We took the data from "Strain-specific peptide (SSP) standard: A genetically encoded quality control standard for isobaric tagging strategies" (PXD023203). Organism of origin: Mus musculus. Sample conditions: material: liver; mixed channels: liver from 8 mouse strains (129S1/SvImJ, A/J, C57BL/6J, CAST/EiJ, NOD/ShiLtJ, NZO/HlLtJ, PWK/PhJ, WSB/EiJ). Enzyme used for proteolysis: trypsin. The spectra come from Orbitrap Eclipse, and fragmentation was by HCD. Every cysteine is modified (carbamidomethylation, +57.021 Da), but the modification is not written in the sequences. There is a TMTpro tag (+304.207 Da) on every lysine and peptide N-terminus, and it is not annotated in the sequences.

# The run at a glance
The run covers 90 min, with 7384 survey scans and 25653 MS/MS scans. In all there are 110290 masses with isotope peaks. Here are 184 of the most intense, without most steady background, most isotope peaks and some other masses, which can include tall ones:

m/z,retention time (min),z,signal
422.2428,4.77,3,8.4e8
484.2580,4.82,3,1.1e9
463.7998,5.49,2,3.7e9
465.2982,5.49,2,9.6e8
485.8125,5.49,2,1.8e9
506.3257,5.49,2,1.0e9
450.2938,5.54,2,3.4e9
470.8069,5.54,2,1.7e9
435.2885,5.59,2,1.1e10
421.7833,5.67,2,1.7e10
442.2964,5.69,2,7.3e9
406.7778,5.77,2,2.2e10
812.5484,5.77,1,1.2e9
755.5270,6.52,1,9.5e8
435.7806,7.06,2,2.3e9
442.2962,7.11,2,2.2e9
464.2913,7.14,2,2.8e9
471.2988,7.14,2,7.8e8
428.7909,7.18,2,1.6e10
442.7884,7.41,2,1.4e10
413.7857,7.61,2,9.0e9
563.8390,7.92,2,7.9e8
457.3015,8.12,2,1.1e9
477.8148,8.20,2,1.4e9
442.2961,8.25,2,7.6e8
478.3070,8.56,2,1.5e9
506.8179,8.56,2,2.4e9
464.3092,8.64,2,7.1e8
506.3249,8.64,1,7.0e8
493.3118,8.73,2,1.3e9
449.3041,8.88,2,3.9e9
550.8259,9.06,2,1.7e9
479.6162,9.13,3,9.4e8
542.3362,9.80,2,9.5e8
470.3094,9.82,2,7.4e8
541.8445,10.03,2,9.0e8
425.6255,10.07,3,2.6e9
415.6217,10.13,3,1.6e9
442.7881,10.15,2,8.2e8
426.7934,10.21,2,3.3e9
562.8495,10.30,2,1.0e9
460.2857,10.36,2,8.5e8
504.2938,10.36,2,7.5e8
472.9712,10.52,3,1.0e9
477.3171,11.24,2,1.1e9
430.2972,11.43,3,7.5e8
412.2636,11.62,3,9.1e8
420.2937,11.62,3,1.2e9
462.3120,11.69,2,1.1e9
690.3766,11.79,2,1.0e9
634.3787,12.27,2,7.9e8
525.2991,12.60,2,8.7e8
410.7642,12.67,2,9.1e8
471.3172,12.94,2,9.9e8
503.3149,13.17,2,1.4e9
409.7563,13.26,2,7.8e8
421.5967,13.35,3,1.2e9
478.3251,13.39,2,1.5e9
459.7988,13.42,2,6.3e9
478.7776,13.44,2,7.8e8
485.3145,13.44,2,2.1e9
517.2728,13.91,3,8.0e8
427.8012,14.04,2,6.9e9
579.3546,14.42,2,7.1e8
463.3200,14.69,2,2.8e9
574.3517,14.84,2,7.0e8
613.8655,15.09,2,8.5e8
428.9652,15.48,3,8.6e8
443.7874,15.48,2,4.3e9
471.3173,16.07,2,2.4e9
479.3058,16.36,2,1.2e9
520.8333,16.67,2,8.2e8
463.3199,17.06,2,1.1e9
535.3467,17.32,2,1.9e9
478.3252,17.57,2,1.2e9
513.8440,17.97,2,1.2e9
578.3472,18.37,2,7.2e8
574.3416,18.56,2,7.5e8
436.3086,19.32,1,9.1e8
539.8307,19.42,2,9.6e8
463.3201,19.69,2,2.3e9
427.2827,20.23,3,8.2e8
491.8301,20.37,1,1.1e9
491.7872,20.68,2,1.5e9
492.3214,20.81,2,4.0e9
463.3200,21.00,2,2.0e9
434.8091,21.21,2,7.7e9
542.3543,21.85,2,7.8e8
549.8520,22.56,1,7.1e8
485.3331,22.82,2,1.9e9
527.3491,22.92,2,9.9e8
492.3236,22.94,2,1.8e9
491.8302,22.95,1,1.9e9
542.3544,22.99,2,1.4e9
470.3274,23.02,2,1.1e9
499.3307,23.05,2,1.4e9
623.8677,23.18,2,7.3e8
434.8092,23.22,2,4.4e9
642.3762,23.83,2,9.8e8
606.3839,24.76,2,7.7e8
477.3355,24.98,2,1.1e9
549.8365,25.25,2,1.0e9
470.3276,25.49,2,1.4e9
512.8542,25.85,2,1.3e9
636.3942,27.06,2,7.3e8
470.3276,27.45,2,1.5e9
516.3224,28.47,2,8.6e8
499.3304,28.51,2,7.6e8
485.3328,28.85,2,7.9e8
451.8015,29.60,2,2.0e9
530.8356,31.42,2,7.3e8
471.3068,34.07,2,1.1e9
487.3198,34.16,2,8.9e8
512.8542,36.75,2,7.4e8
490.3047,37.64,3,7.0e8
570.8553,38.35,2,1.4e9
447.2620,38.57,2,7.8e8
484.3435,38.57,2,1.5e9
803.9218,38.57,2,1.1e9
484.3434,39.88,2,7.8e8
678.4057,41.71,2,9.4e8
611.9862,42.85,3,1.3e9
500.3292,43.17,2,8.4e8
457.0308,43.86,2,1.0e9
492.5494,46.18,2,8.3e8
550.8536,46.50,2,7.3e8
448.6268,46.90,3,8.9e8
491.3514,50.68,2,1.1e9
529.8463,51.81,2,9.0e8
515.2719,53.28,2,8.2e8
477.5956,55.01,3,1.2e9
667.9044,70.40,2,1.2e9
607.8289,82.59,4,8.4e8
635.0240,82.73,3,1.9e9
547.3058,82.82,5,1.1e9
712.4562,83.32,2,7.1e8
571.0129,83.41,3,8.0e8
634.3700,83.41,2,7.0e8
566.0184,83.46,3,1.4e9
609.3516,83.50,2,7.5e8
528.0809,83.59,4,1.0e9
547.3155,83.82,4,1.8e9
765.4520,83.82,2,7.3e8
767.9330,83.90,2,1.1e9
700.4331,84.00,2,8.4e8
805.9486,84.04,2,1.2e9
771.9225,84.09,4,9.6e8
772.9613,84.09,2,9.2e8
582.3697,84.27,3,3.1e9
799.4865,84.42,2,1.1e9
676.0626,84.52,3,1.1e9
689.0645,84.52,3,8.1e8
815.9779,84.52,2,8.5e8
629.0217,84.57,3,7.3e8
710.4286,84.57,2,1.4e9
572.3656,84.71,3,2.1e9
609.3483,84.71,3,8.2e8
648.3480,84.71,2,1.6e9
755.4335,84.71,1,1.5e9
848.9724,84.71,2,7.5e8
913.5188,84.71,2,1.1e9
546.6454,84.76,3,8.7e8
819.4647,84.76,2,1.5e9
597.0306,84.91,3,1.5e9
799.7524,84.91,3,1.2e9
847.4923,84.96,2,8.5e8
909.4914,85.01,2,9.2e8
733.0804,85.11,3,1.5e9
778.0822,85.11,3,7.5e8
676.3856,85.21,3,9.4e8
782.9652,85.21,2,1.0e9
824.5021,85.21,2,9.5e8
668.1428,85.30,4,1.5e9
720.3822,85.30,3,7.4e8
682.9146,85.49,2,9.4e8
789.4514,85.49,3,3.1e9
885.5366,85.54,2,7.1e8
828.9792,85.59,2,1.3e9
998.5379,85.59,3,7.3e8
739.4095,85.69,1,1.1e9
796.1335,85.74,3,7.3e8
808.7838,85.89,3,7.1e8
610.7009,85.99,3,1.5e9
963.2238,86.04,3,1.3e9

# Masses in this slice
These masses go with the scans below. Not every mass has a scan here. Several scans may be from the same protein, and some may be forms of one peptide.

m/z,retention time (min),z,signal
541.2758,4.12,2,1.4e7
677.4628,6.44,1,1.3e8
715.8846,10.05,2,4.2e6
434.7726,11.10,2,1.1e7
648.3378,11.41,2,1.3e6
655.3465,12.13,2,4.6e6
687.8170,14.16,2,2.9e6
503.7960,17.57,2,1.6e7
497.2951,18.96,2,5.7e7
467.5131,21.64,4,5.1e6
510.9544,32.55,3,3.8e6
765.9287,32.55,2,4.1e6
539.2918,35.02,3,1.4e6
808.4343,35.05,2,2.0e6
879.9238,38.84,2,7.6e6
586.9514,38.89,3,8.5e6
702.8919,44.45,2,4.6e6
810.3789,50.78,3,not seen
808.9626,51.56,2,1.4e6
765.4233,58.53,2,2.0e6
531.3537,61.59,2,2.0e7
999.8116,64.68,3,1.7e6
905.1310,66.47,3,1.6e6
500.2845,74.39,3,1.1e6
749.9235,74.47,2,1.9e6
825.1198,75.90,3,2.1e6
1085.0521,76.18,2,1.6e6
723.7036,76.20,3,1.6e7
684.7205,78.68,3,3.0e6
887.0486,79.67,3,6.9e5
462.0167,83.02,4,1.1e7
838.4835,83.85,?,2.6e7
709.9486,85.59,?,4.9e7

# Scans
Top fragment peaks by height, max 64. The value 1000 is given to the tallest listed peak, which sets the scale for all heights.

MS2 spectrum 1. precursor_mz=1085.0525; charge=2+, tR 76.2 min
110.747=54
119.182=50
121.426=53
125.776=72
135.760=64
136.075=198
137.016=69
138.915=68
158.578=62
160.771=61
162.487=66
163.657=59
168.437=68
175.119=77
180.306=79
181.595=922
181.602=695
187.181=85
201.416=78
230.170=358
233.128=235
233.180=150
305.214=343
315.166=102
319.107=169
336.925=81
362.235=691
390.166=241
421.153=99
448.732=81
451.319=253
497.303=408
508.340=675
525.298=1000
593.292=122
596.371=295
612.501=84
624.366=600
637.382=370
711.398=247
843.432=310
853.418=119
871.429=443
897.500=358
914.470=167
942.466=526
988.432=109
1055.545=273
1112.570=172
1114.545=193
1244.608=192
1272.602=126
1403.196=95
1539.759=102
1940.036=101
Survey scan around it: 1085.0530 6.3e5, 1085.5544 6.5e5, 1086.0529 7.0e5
Peptide call: GYVSCALGCPYEGK
How sure: confident, 99%
Explained peaks:
525.298 → b2
362.235 → b1
508.340 → y2
624.366 → b3
942.466 → b6
871.429 → b5
497.303 → a2
637.382 → y3
897.500 → y5
305.214 → cleaved tag
843.432 → a5
596.371 → a3
1055.545 → b7
451.319 → y1
711.398 → b4
390.166 → internal-PYE
136.075 → Imm-Y
1114.545 → y7
1244.608 → a9
1112.570 → b8
319.107 → internal-SCA
914.470 → a6
1272.602 → b9
853.418 → b5-18
421.153 → internal-CPY

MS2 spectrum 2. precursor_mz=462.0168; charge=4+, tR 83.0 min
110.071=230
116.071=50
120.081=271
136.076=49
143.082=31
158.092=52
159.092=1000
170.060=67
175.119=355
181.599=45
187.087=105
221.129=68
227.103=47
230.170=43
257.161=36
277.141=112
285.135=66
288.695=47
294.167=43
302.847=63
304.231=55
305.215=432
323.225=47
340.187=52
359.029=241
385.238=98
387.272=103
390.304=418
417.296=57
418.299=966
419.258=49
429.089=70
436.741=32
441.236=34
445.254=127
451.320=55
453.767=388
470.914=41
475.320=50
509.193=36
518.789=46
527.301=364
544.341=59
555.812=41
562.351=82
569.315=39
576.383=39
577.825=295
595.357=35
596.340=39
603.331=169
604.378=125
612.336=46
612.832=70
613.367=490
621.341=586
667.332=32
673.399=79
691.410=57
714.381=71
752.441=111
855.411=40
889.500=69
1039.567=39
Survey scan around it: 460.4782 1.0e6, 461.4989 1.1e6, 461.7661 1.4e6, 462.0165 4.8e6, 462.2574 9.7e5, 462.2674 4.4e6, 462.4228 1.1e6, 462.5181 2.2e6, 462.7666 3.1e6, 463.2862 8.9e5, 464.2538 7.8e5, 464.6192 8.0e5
Peptide call: LWSTFHRPELVR
How sure: confident, 99%
Explained peaks:
159.092 → Imm-W
418.299 → b1
621.341 → y10^2
613.367 → y5
305.215 → cleaved tag
390.304 → a1
453.767 → y7^2
527.301 → y8^2
175.119 → y1
577.825 → y9^2
120.081 → Imm-F
110.071 → Imm-H
445.254 → y7-17^2
604.378 → b2
752.441 → y6-17
387.272 → y3
385.238 → y6^2
673.399 → b3-18
714.381 → y11^2
612.832 → y10-17^2
889.500 → y7-17
285.135 → internal-FH
302.847 → y7^3
691.410 → b3
158.092 → y1-17
340.187 → internal-PEL
227.103 → internal-PE
612.336 → y10-18^2
518.789 → y8-17^2
294.167 → internal-HR
596.340 → y5-17
569.315 → y9-17^2
576.383 → a2
257.161 → y6^3
595.357 → y5-18
441.236 → internal-FHR

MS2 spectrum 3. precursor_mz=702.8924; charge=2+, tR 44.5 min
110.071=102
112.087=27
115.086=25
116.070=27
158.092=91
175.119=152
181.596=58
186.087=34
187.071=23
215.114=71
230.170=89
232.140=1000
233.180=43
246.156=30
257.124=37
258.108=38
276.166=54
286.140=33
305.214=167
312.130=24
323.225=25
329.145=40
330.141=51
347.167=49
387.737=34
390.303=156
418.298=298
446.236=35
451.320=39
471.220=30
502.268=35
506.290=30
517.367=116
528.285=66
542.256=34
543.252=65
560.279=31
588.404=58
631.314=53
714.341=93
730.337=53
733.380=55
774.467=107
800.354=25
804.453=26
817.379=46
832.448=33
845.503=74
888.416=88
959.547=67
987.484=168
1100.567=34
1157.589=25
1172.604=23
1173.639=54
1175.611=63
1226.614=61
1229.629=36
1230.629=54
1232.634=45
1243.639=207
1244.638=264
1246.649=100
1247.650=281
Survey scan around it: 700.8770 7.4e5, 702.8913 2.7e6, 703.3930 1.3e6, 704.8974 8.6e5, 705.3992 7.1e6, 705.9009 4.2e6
Peptide call: IVADAANVDGR
How sure: confident, 99%
Explained peaks:
232.140 → y2
418.298 → b1
987.484 → y10
305.214 → cleaved tag
390.303 → a1
175.119 → y1
517.367 → b2
774.467 → b5
158.092 → y1-17
888.416 → y9
845.503 → b6
215.114 → y2-17
959.547 → b7
543.252 → y5-17
588.404 → b3
1173.639 → b9
631.314 → y6
330.141 → y3-17
347.167 → y3
817.379 → y8
329.145 → internal-NVD
258.108 → internal-ADA
257.124 → internal-AAN
446.236 → y4
186.087 → internal-AN
286.140 → internal-VAD
560.279 → y5
112.087 → Imm-R-17
800.354 → y8-17
187.071 → internal-AD

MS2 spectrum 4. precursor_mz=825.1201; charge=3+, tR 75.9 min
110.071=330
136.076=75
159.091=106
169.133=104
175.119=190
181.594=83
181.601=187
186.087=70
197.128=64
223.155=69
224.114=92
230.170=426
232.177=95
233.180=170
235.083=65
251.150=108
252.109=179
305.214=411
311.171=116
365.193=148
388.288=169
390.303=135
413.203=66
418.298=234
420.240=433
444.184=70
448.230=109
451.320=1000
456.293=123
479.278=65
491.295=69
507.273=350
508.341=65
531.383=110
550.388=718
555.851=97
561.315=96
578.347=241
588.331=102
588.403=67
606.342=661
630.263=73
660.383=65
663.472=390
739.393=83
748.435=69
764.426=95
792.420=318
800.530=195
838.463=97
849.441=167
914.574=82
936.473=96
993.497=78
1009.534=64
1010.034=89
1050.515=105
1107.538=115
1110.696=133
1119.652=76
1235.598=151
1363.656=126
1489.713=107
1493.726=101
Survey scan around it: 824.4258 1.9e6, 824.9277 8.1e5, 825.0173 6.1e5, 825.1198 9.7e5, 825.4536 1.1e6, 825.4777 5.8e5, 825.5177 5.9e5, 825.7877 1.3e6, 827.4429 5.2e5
Peptide call: DSVWGSGGGQQPVNHLVK
How sure: confident, 99%
Explained peaks:
451.320 → y1
550.388 → y2
606.342 → b3
420.240 → b1
305.214 → cleaved tag
663.472 → y3
507.273 → b2
110.071 → Imm-H
792.420 → b4
578.347 → a3
800.530 → y4
252.109 → internal-NH
849.441 → b5
1235.598 → b10
365.193 → internal-NHL
1110.696 → y7
1363.656 → b11
311.171 → internal-PVN
1107.538 → b9
448.230 → internal-PVNH
251.150 → internal-HL
159.091 → Imm-W
1050.515 → b8
169.133 → internal-PV-28
588.331 → b3-18
555.851 → y7^2
936.473 → b6
561.315 → internal-PVNHL
764.426 → a4
224.114 → internal-NH-28
914.574 → y5
993.497 → b7
186.087 → internal-GQ
223.155 → internal-HL-28
479.278 → a2
660.383 → internal-PVNHLV
197.128 → internal-PV

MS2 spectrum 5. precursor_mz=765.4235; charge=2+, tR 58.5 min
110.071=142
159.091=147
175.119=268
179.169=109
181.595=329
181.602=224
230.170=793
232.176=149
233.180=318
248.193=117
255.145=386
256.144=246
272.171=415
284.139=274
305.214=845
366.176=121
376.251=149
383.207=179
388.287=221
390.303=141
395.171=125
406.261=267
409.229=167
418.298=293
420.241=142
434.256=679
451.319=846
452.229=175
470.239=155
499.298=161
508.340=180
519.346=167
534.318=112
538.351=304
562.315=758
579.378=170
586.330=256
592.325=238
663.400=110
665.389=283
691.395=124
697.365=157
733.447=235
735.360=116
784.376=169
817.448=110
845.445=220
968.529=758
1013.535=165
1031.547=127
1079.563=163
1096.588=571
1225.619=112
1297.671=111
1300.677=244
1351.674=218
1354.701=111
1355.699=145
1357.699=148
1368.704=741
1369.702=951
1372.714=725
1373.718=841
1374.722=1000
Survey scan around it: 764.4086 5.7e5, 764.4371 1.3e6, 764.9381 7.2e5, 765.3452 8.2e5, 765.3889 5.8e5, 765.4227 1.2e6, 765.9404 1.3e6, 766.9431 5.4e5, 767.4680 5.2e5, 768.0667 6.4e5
Peptide call: EQPWVSVQPR
How sure: confident, 99%
Explained peaks:
305.214 → cleaved tag
562.315 → b2
968.529 → y8
434.256 → b1
1096.588 → y9
272.171 → y2
255.145 → y2-17
175.119 → y1
406.261 → a1
586.330 → y5
845.445 → b4
383.207 → y3-17
1013.535 → b6-18
1079.563 → y9-17
499.298 → y4
697.365 → internal-PWVSVQ
470.239 → internal-PWVS
159.091 → Imm-W
1031.547 → b6
534.318 → a2
817.448 → a4

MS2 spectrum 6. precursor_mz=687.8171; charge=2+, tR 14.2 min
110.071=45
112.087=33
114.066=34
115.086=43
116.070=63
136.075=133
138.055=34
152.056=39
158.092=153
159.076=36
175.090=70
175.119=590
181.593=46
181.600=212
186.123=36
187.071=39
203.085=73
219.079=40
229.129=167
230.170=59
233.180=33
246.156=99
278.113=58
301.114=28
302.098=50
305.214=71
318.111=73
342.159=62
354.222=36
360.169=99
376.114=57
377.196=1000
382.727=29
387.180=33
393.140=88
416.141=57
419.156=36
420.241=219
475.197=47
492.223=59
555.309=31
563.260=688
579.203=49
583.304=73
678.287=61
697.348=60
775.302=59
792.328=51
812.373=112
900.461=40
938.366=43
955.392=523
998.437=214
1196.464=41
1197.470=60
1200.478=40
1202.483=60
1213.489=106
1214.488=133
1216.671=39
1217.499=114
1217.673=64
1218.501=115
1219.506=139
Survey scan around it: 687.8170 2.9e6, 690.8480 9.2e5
Peptide call: DYNDADMAR
How sure: confident, 99%
Explained peaks:
377.196 → y3
563.260 → y5
175.119 → y1
955.392 → y8
420.241 → b1
998.437 → b6
229.129 → y2-17
158.092 → y1-17
136.075 → Imm-Y
812.373 → b4
360.169 → y3-17
246.156 → y2
393.140 → internal-YND
203.085 → internal-MA
318.111 → internal-ADM
583.304 → b2
305.214 → cleaved tag
175.090 → internal-MA-28
678.287 → y6
697.348 → b3
775.302 → y7-17
492.223 → y4
278.113 → internal-YN
416.141 → internal-NDAD
792.328 → y7
302.098 → internal-DAD
475.197 → y4-17
938.366 → y8-17
187.071 → internal-DA
159.076 → internal-DA-28
112.087 → Imm-R-17
555.309 → a2
301.114 → internal-NDA

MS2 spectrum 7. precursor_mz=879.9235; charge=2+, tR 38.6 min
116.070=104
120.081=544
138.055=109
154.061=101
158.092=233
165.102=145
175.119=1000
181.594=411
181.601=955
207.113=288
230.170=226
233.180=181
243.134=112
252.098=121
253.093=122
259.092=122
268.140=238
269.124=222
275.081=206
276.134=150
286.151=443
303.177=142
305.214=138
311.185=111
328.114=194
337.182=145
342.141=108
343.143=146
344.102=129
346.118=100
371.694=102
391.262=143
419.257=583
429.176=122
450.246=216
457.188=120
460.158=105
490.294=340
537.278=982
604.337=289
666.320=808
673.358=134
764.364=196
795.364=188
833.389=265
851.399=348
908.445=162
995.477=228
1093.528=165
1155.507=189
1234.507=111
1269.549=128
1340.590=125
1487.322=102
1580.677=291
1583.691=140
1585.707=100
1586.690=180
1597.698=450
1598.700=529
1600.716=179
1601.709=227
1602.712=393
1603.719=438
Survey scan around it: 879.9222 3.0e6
Peptide call: NANCSIEESFQR
How sure: confident, 99%
Explained peaks:
175.119 → y1
537.278 → y4
666.320 → y5
419.257 → b1
120.081 → Imm-F
286.151 → y2-17
851.399 → b5
490.294 → b2
604.337 → b3
833.389 → b5-18
158.092 → y1-17
995.477 → y8
450.246 → y3
275.081 → internal-NC
764.364 → b4
1155.507 → y9
795.364 → y6
1093.528 → b7
908.445 → y7
276.134 → internal-FQ
391.262 → a1
303.177 → y2
305.214 → cleaved tag
1269.549 → y10
1340.590 → y11
259.092 → internal-EE
243.134 → internal-IE
346.118 → internal-ANC

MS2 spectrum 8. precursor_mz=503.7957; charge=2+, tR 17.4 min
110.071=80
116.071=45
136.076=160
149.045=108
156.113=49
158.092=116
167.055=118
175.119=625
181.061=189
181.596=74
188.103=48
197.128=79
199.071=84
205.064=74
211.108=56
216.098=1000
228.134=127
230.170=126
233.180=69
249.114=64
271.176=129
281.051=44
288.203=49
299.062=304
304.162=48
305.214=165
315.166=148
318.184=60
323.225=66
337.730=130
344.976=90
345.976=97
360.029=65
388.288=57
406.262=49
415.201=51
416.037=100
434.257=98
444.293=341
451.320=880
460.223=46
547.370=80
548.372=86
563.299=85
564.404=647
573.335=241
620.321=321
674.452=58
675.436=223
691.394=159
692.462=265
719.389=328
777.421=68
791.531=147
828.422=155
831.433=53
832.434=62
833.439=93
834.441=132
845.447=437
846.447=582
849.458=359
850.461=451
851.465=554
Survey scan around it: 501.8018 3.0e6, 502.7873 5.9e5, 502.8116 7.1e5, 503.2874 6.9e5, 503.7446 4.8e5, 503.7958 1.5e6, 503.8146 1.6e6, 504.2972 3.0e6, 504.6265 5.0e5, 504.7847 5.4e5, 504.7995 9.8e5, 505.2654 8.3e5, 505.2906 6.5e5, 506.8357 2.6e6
Peptide call: not identified

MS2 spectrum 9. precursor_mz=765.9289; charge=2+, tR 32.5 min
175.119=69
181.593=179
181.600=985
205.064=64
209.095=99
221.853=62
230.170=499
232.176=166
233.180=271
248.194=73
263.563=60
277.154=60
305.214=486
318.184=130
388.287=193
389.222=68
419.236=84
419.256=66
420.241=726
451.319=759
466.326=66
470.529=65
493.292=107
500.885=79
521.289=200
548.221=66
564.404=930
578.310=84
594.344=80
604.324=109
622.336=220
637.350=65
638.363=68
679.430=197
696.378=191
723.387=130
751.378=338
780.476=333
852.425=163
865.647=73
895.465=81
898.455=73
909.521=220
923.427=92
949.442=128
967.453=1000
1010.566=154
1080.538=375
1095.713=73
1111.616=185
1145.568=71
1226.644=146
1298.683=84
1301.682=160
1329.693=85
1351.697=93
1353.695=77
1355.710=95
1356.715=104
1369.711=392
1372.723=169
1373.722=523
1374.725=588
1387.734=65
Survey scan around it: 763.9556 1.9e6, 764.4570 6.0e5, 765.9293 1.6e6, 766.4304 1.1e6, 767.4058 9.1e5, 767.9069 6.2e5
Peptide call: DTTETDLK
How sure: confident, 99%
Explained peaks:
967.453 → b6
564.404 → y2
451.319 → y1
420.241 → b1
305.214 → cleaved tag
1080.538 → b7
751.378 → b4
780.476 → y4
622.336 → b3
909.521 → y5
521.289 → b2
679.430 → y3
1111.616 → y7
852.425 → b5
1010.566 → y6
723.387 → a4
949.442 → b6-18
604.324 → b3-18
493.292 → a2
594.344 → a3

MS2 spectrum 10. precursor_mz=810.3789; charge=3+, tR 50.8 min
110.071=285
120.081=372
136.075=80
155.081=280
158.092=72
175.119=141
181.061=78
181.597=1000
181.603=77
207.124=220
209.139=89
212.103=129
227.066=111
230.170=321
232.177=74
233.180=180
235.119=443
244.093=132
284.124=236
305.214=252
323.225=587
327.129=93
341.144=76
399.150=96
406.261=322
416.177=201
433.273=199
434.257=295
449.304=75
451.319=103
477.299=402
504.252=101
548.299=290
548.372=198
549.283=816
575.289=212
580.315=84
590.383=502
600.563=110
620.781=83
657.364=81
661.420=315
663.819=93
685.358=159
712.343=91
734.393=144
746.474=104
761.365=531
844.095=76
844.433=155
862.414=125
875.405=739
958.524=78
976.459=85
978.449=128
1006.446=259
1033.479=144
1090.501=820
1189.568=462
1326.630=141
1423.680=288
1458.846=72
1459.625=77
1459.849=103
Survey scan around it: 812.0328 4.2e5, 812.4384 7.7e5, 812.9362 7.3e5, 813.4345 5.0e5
Peptide call: EDPDNMPHVGGNTWAGGTGGR
How sure: confident, 99%
Explained peaks:
1090.501 → y12
549.283 → b2
875.405 → b5
761.365 → b4
1189.568 → y13
235.119 → internal-PH
406.261 → a1
434.257 → b1
1423.680 → y15
110.071 → Imm-H
1006.446 → b6
305.214 → cleaved tag
207.124 → internal-PH-28
575.289 → y7
1033.479 → y11
1326.630 → y14
175.119 → y1
978.449 → a6
862.414 → y9
504.252 → y6
327.129 → internal-PDN
663.819 → y14^2
712.343 → y15^2
976.459 → y10
620.781 → b8^2
158.092 → y1-17

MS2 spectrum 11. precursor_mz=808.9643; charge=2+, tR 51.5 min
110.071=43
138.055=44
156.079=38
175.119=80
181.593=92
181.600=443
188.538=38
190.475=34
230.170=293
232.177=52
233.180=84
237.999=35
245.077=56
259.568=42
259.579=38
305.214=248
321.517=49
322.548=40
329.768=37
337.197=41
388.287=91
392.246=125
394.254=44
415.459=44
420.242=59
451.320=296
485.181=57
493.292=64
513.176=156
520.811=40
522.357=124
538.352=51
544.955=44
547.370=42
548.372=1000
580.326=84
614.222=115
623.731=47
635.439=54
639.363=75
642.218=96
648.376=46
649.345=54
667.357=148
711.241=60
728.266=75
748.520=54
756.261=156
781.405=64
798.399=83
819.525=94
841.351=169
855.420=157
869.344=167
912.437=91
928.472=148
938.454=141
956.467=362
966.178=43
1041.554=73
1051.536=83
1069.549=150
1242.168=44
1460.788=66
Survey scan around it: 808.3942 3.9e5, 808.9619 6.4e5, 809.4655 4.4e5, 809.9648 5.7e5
Peptide call: STSSMGTLPK
How sure: confident, 99%
Explained peaks:
548.372 → y2
956.467 → b7
451.320 → y1
305.214 → cleaved tag
855.420 → b6
1069.549 → b8
667.357 → b4
928.472 → a7
938.454 → b7-18
392.246 → b1
819.525 → y5
580.326 → b3
1051.536 → b8-18
798.399 → b5
639.363 → a4
1041.554 → a8
493.292 → b2
649.345 → b4-18

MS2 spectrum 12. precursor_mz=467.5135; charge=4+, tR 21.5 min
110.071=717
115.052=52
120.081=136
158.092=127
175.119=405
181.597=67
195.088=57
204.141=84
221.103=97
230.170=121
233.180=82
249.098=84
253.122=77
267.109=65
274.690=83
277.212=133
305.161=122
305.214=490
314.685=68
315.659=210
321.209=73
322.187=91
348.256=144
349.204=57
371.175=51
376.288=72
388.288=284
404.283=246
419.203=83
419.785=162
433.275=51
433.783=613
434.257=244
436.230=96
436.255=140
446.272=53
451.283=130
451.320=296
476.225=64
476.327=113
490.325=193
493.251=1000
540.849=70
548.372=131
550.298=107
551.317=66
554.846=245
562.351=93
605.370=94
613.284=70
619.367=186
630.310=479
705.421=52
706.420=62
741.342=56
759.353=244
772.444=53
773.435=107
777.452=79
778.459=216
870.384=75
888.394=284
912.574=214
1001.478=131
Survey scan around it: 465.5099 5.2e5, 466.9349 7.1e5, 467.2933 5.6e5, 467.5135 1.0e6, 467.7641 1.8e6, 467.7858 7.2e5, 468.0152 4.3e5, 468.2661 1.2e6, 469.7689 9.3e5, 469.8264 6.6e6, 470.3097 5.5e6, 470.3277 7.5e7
Peptide call: EKIEEHGNFR
How sure: confident, 99%
Explained peaks:
493.251 → y4
110.071 → Imm-H
433.783 → b2^2
305.214 → cleaved tag
630.310 → y5
175.119 → y1
888.394 → y7
554.846 → b4^2
759.353 → y6
434.257 → b1
315.659 → y5^2
490.325 → b3^2
619.367 → b5^2
120.081 → Imm-F
1001.478 → y8
158.092 → y1-17
305.161 → y2-17
773.435 → b8^2
436.230 → y3
322.187 → y2
249.098 → internal-EH-18
419.203 → y3-17
870.384 → y7-18
613.284 → y5-17
267.109 → internal-EH
476.225 → y4-17
195.088 → internal-HG
741.342 → y6-18
371.175 → y6-18^2

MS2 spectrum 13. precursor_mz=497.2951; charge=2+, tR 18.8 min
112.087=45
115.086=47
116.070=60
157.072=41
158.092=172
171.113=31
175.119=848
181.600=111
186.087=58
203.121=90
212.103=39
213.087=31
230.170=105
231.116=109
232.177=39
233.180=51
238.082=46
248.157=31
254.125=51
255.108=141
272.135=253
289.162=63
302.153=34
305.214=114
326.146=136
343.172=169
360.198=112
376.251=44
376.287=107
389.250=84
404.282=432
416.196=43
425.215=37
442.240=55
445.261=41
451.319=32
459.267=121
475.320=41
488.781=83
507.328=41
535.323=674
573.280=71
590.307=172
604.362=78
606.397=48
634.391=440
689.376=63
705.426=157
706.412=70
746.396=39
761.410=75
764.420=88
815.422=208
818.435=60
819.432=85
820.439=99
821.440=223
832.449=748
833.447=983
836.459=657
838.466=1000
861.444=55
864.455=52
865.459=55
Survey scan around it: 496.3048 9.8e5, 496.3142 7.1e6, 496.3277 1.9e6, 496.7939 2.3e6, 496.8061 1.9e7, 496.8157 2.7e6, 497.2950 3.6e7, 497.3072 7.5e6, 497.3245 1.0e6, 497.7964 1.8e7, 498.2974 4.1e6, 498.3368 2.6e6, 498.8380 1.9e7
Peptide call: unknown

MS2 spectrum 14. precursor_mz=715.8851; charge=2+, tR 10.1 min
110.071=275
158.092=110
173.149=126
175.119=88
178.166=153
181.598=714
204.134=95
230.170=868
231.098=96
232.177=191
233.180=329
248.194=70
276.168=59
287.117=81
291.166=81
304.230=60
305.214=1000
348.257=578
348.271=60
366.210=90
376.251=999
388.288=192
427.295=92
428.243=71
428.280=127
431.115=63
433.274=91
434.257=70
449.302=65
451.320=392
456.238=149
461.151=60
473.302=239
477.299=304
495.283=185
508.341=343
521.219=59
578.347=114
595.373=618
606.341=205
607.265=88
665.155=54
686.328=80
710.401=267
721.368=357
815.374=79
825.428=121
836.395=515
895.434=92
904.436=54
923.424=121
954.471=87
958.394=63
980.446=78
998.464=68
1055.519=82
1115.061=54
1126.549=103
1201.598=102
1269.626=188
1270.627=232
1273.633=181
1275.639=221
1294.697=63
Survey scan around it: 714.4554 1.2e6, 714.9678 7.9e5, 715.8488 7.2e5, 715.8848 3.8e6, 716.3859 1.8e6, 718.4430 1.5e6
Peptide call: ATEDDSGK
How sure: confident, 99%
Explained peaks:
305.214 → cleaved tag
376.251 → b1
595.373 → y3
348.257 → a1
836.395 → b5
451.320 → y1
721.368 → b4
508.341 → y2
477.299 → b2
710.401 → y4
606.341 → b3
825.428 → y5
923.424 → b6
578.347 → a3
231.098 → internal-TE
895.434 → a6
954.471 → y6
1055.519 → y7
980.446 → b7
449.302 → a2
461.151 → internal-TEDD

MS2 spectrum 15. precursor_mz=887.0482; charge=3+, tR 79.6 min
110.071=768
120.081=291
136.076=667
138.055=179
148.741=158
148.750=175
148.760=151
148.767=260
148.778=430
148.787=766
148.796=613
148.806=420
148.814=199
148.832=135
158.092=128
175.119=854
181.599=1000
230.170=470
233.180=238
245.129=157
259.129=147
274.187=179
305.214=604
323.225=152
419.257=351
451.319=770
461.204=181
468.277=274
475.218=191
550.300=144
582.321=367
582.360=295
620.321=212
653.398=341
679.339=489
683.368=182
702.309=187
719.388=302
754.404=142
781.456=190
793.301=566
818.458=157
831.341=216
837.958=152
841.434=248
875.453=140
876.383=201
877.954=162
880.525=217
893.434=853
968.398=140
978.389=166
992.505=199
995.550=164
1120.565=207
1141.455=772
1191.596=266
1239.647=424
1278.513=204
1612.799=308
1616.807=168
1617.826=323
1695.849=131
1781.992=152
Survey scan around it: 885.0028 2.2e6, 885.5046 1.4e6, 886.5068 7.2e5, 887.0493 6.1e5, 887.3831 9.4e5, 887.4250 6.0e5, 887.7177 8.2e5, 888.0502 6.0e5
Peptide call: YNTASYFDDHPNHPFTDEY, carrying a sodium ion in place of a proton (+21.982 Da) at an undetermined site
How sure: tentative, 40%
Could also be: anything else - tentative, 60%
Explained peaks:
1141.455 → y9
110.071 → Imm-H
136.076 → Imm-Y
305.214 → cleaved tag
793.301 → y6
582.321 → b2
120.081 → Imm-F
468.277 → b1
841.434 → b5
1278.513 → y10
683.368 → b3
754.404 → b4

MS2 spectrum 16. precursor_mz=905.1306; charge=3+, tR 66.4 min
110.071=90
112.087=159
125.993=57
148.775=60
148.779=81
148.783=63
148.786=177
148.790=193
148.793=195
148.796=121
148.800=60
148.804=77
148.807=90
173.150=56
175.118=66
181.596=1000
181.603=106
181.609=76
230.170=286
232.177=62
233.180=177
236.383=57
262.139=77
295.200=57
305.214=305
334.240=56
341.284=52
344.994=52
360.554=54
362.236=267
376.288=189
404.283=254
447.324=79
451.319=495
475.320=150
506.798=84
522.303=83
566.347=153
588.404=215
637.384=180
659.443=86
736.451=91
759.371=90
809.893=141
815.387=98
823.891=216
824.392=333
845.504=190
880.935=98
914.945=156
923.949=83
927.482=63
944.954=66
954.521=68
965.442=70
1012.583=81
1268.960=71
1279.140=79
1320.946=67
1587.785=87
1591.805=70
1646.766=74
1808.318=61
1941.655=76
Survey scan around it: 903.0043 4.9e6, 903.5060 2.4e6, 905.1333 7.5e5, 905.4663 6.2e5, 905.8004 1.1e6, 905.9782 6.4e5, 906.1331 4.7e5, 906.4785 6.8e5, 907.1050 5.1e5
Peptide call: VHTVRDEECSELSMVADK
How sure: confident, 99%
Explained peaks:
451.319 → y1
824.392 → b11^2 13C
305.214 → cleaved tag
404.283 → b1
823.891 → b11^2
376.288 → a1
637.384 → y3
112.087 → Imm-R-17
914.945 → b13-18^2
566.347 → y2
736.451 → y4
759.371 → b10^2
110.071 → Imm-H
506.798 → b6^2
923.949 → b13^2
1012.583 → b6
1646.766 → b11
954.521 → y6

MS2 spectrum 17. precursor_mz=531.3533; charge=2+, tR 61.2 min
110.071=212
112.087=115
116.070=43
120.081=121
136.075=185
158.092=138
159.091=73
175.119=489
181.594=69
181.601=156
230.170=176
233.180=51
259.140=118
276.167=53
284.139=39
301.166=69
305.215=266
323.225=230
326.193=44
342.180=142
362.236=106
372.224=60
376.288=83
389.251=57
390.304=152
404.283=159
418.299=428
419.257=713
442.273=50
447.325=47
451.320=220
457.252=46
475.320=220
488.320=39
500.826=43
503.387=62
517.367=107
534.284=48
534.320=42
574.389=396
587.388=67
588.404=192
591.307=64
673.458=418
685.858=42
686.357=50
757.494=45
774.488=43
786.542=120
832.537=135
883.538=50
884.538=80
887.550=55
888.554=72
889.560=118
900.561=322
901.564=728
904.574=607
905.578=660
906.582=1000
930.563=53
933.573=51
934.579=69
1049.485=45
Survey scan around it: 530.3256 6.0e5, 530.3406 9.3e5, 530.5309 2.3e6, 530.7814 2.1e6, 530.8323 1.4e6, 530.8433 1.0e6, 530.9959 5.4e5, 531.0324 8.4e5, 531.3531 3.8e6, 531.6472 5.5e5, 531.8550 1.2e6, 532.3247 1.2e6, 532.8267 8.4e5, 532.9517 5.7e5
Peptide call: GIVVLTR
How sure: confident, 98%
Explained peaks:
175.119 → y1
673.458 → b4
574.389 → b3
305.215 → cleaved tag
475.320 → b2
158.092 → y1-17
786.542 → b5
259.140 → y2-17
112.087 → Imm-R-17
362.236 → b1
587.388 → y5
372.224 → y3-17
389.251 → y3
276.167 → y2
447.325 → a2
488.320 → y4

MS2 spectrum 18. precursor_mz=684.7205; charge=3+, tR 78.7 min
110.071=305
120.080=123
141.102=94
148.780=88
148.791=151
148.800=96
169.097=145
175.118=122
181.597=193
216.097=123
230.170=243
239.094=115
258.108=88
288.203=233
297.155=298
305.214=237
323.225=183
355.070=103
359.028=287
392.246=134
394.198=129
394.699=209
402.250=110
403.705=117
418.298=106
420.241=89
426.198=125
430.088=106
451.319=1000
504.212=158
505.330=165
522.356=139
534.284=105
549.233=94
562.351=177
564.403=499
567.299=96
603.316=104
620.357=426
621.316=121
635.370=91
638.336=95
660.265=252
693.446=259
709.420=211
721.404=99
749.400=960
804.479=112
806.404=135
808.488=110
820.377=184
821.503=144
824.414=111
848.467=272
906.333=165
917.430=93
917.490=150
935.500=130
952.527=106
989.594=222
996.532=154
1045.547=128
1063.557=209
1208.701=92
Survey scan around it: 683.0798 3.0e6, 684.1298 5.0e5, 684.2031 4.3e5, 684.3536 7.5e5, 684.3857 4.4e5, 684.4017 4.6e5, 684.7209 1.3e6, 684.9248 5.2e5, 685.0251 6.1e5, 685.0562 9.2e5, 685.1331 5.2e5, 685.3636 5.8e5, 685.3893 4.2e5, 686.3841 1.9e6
Peptide call: SLDEVSQPAQELK
How sure: confident, 99%
Explained peaks:
451.319 → y1
749.400 → b4
564.403 → y2
620.357 → b3
297.155 → internal-QPA
848.467 → b5
693.446 → y3
305.214 → cleaved tag
989.594 → y6
1063.557 → b7
505.330 → b2
917.490 → b6-18
169.097 → internal-PA
821.503 → y4
392.246 → b1
935.500 → b6
1045.547 → b7-18
426.198 → internal-PAQE
216.097 → internal-SQ
804.479 → y4-17
402.250 → y4-18^2
721.404 → a4
141.102 → internal-PA-28
258.108 → internal-QE

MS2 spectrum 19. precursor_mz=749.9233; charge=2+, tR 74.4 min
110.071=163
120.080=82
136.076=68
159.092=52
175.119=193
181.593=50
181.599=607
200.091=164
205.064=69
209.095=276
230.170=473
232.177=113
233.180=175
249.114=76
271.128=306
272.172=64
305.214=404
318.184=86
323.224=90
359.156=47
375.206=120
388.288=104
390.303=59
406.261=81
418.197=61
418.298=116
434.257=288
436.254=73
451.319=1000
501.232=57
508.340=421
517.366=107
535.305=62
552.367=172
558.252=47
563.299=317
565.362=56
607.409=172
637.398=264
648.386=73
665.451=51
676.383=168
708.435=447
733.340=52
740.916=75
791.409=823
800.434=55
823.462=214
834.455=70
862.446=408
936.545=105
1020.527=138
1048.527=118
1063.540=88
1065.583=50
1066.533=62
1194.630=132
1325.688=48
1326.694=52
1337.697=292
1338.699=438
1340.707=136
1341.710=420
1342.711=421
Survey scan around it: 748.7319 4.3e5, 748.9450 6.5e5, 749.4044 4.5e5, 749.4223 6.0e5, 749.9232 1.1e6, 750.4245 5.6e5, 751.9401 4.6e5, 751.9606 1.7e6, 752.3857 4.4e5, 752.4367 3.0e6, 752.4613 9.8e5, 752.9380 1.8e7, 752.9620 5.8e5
Peptide call: EELDAWK
How sure: confident, 99%
Explained peaks:
451.319 → y1
791.409 → b4
708.435 → y3
862.446 → b5
305.214 → cleaved tag
563.299 → b2
434.257 → b1
637.398 → y2
823.462 → y4
676.383 → b3
1020.527 → a6
1048.527 → b6
936.545 → y5
406.261 → a1
740.916 → p-18^2
648.386 → a3
834.455 → a5
535.305 → a2
159.092 → Imm-W
1065.583 → y6

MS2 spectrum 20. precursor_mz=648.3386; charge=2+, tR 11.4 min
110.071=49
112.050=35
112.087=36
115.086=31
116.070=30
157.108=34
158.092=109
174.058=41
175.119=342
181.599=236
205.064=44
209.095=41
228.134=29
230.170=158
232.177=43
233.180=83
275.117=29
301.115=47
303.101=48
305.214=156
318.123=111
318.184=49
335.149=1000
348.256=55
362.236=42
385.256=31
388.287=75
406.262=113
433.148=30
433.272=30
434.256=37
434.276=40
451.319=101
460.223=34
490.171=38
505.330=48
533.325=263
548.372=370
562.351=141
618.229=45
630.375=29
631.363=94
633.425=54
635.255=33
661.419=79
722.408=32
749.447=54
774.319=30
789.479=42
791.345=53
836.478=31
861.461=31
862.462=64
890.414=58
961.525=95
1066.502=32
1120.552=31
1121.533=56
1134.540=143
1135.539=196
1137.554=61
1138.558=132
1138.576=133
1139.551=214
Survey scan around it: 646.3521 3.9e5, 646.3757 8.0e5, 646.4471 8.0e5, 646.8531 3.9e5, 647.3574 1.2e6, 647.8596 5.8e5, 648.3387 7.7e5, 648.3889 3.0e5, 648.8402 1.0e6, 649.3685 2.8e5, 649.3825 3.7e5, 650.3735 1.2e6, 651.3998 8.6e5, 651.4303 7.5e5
Peptide call: TVGVQGDCR
How sure: confident, 99%
Explained peaks:
335.149 → y2
175.119 → y1
305.214 → cleaved tag
562.351 → b3
406.262 → b1
318.123 → y2-17
158.092 → y1-17
961.525 → b7
661.419 → b4
890.414 → y8
633.425 → a4
791.345 → y7
505.330 → b2
301.115 → internal-QGD
618.229 → y5-17
789.479 → b5
490.171 → y4-17
112.087 → Imm-R-17
157.108 → y1-18
635.255 → y5
774.319 → y7-17
433.148 → y3-17

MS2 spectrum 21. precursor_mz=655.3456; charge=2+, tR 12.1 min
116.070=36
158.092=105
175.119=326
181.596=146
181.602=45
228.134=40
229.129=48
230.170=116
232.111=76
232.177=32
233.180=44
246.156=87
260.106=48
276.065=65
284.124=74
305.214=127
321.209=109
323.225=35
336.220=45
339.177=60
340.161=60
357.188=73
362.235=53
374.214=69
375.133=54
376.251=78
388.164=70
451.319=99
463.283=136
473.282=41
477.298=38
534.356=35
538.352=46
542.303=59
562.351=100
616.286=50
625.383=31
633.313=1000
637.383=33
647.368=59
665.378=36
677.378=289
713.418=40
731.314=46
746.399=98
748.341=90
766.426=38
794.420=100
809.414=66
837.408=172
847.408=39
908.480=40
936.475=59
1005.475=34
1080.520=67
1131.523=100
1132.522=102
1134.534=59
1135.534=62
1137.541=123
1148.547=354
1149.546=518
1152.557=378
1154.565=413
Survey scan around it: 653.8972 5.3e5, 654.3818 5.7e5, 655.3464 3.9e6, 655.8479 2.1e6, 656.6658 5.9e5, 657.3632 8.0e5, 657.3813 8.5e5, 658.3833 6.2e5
Peptide call: GTVDCVQAR
How sure: confident, 99%
Explained peaks:
633.313 → y5
175.119 → y1
677.378 → b4
837.408 → b5
463.283 → b2
305.214 → cleaved tag
158.092 → y1-17
562.351 → b3
748.341 → y6
246.156 → y2
357.188 → y3-17
388.164 → internal-CVQ
374.214 → y3
809.414 → a5
936.475 → b6
375.133 → internal-VDC
362.235 → b1
616.286 → y5-17
229.129 → y2-17
731.314 → y6-17
473.282 → y4
908.480 → a6
847.408 → y7
534.356 → a3

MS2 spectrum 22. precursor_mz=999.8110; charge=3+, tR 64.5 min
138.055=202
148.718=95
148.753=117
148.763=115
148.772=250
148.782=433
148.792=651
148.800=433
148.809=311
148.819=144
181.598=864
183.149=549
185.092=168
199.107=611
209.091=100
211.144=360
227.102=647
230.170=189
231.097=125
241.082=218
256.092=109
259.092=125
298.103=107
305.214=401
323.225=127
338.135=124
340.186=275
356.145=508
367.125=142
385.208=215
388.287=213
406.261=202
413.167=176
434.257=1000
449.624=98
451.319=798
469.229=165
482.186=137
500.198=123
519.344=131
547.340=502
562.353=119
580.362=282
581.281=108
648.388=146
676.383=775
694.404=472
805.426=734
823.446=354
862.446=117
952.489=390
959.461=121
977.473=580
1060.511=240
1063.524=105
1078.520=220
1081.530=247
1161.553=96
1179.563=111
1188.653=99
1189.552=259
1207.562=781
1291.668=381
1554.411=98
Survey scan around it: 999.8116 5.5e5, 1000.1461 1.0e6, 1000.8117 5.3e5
Peptide call: EIEEGDTEPEEGSPLEEENEK
How sure: confident, 99%
Explained peaks:
434.257 → b1
451.319 → y1
1207.562 → b8
676.383 → b3
805.426 → b4
227.102 → internal-EP
199.107 → internal-EP-28
977.473 → b6
183.149 → internal-PL-28
356.145 → internal-EPE
547.340 → b2
694.404 → y3
305.214 → cleaved tag
952.489 → y5
1291.668 → y8
211.144 → internal-PL
823.446 → y4
580.362 → y2
340.186 → internal-PLE
1189.552 → b8-18
1081.530 → y6
1060.511 → b7-18
1078.520 → b7
241.082 → internal-EE-18
406.261 → a1
413.167 → internal-PEEG
185.092 → internal-SP
469.229 → internal-PLEE
648.388 → a3
519.344 → a2
231.097 → internal-TE
259.092 → internal-EE
338.135 → internal-EPE-18
500.198 → internal-PEEGS
959.461 → b6-18
562.353 → y2-18
862.446 → b5
1179.563 → a8
1063.524 → y6-18
209.091 → internal-EP-18

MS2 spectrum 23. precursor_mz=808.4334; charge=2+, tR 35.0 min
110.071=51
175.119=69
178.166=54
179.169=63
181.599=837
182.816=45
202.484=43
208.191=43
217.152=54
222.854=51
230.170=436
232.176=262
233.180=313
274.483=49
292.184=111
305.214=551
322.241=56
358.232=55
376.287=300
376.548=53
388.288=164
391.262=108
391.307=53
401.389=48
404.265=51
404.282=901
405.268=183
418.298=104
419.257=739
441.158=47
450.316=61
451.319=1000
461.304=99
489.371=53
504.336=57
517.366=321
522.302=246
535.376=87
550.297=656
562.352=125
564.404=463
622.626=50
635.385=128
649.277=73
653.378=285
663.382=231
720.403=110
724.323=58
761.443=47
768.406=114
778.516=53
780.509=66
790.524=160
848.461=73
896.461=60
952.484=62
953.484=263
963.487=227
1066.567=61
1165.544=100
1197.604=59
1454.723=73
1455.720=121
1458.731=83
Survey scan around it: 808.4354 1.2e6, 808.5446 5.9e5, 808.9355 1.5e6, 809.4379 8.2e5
Peptide call: NMIGQDSDK
How sure: confident, 99%
Explained peaks:
451.319 → y1
419.257 → b1
550.297 → b2
305.214 → cleaved tag
653.378 → y3
953.484 → y6
522.302 → a2
663.382 → b3
963.487 → b6
635.385 → a3
768.406 → y4
720.403 → b4
391.262 → a1
1165.544 → b8
848.461 → b5
1066.567 → y7
896.461 → y5
1197.604 → y8

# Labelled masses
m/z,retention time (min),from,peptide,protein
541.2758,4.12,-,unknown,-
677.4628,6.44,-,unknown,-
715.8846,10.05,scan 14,ATEDDSGK,Tgoln1 (or a close relative)
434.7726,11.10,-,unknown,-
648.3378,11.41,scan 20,TVGVQGDCR,Gmps
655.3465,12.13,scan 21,GTVDCVQAR,Pdcd4
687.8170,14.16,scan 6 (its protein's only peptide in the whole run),DYNDADMAR,Mesd (rests on one peptide)
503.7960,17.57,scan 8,unknown,-
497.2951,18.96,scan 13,unknown,-
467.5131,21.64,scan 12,EKIEEHGNFR,Mup17
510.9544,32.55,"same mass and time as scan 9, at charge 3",DTTETDLK,Vwa8
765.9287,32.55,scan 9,DTTETDLK,Vwa8
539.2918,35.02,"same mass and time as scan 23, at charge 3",NMIGQDSDK,Vwa8
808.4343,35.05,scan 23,NMIGQDSDK,Vwa8
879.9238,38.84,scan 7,NANCSIEESFQR,Hmgcl
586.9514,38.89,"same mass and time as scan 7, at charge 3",NANCSIEESFQR,Hmgcl
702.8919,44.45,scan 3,IVADAANVDGR,Vwa8
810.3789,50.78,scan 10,EDPDNMPHVGGNTWAGGTGGR,Vwa8
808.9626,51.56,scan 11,STSSMGTLPK,Hmgcl
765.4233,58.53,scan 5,EQPWVSVQPR,Dync1h1
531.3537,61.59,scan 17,GIVVLTR,Akr1c14
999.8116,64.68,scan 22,EIEEGDTEPEEGSPLEEENEK,Tgoln1 (or a close relative)
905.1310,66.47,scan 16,VHTVRDEECSELSMVADK,Mup17
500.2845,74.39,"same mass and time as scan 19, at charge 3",EELDAWK,Vwa8
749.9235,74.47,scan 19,EELDAWK,Vwa8
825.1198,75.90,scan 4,DSVWGSGGGQQPVNHLVK,Pdcd4
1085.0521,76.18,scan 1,GYVSCALGCPYEGK,Hmgcl
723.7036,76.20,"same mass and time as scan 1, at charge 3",GYVSCALGCPYEGK,Hmgcl
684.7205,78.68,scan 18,SLDEVSQPAQELK,Col6a3
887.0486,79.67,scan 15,"YNTASYFDDHPNHPFTDEY and a sodium ion in place of a proton (+21.982 Da), position not fixed by the fragments (only a guess)","Akr1c14, if the peptide is right"
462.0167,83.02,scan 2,LWSTFHRPELVR,Akr1c14
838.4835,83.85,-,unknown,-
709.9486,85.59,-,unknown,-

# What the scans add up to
- Scans 1, 7 and 11: 3 peptides of Hydroxymethylglutaryl-CoA lyase, mitochondrial (Hmgcl, P38060). These scans cover residues 22-31, 138-149 and 166-179 of its 325 residues.
- Scans 2 and 17: 2 peptides of 3-alpha-hydroxysteroid dehydrogenase type 1 (Akr1c14, Q91WT7). These scans cover residues 85-96 and 264-270 of its 323 residues. Scan 15 may belong here too.
- Scans 3, 9, 10, 19 and 23: 5 peptides of von Willebrand factor A domain-containing protein 8 (Vwa8, Q8CC88). These scans cover residues 138-145, 221-227, 876-886, 1526-1534 and 1556-1576 of its 1905 residues.
- Scans 4 and 21: 2 peptides of Programmed cell death protein 4 (Pdcd4, Q61823). These scans cover residues 284-292 and 312-329 of its 469 residues.
- Scans 12 and 16: 2 peptides of Major urinary protein 17 (Mup17, B5X0G2). These scans cover residues 48-57 and 74-91 of its 180 residues.
- Scans 14 and 22: 2 peptides of Trans-Golgi network integral membrane protein 1 (Tgoln1, Q62313). These scans cover residues 161-168 and 241-261 of its 353 residues. Each could also come from a close relative.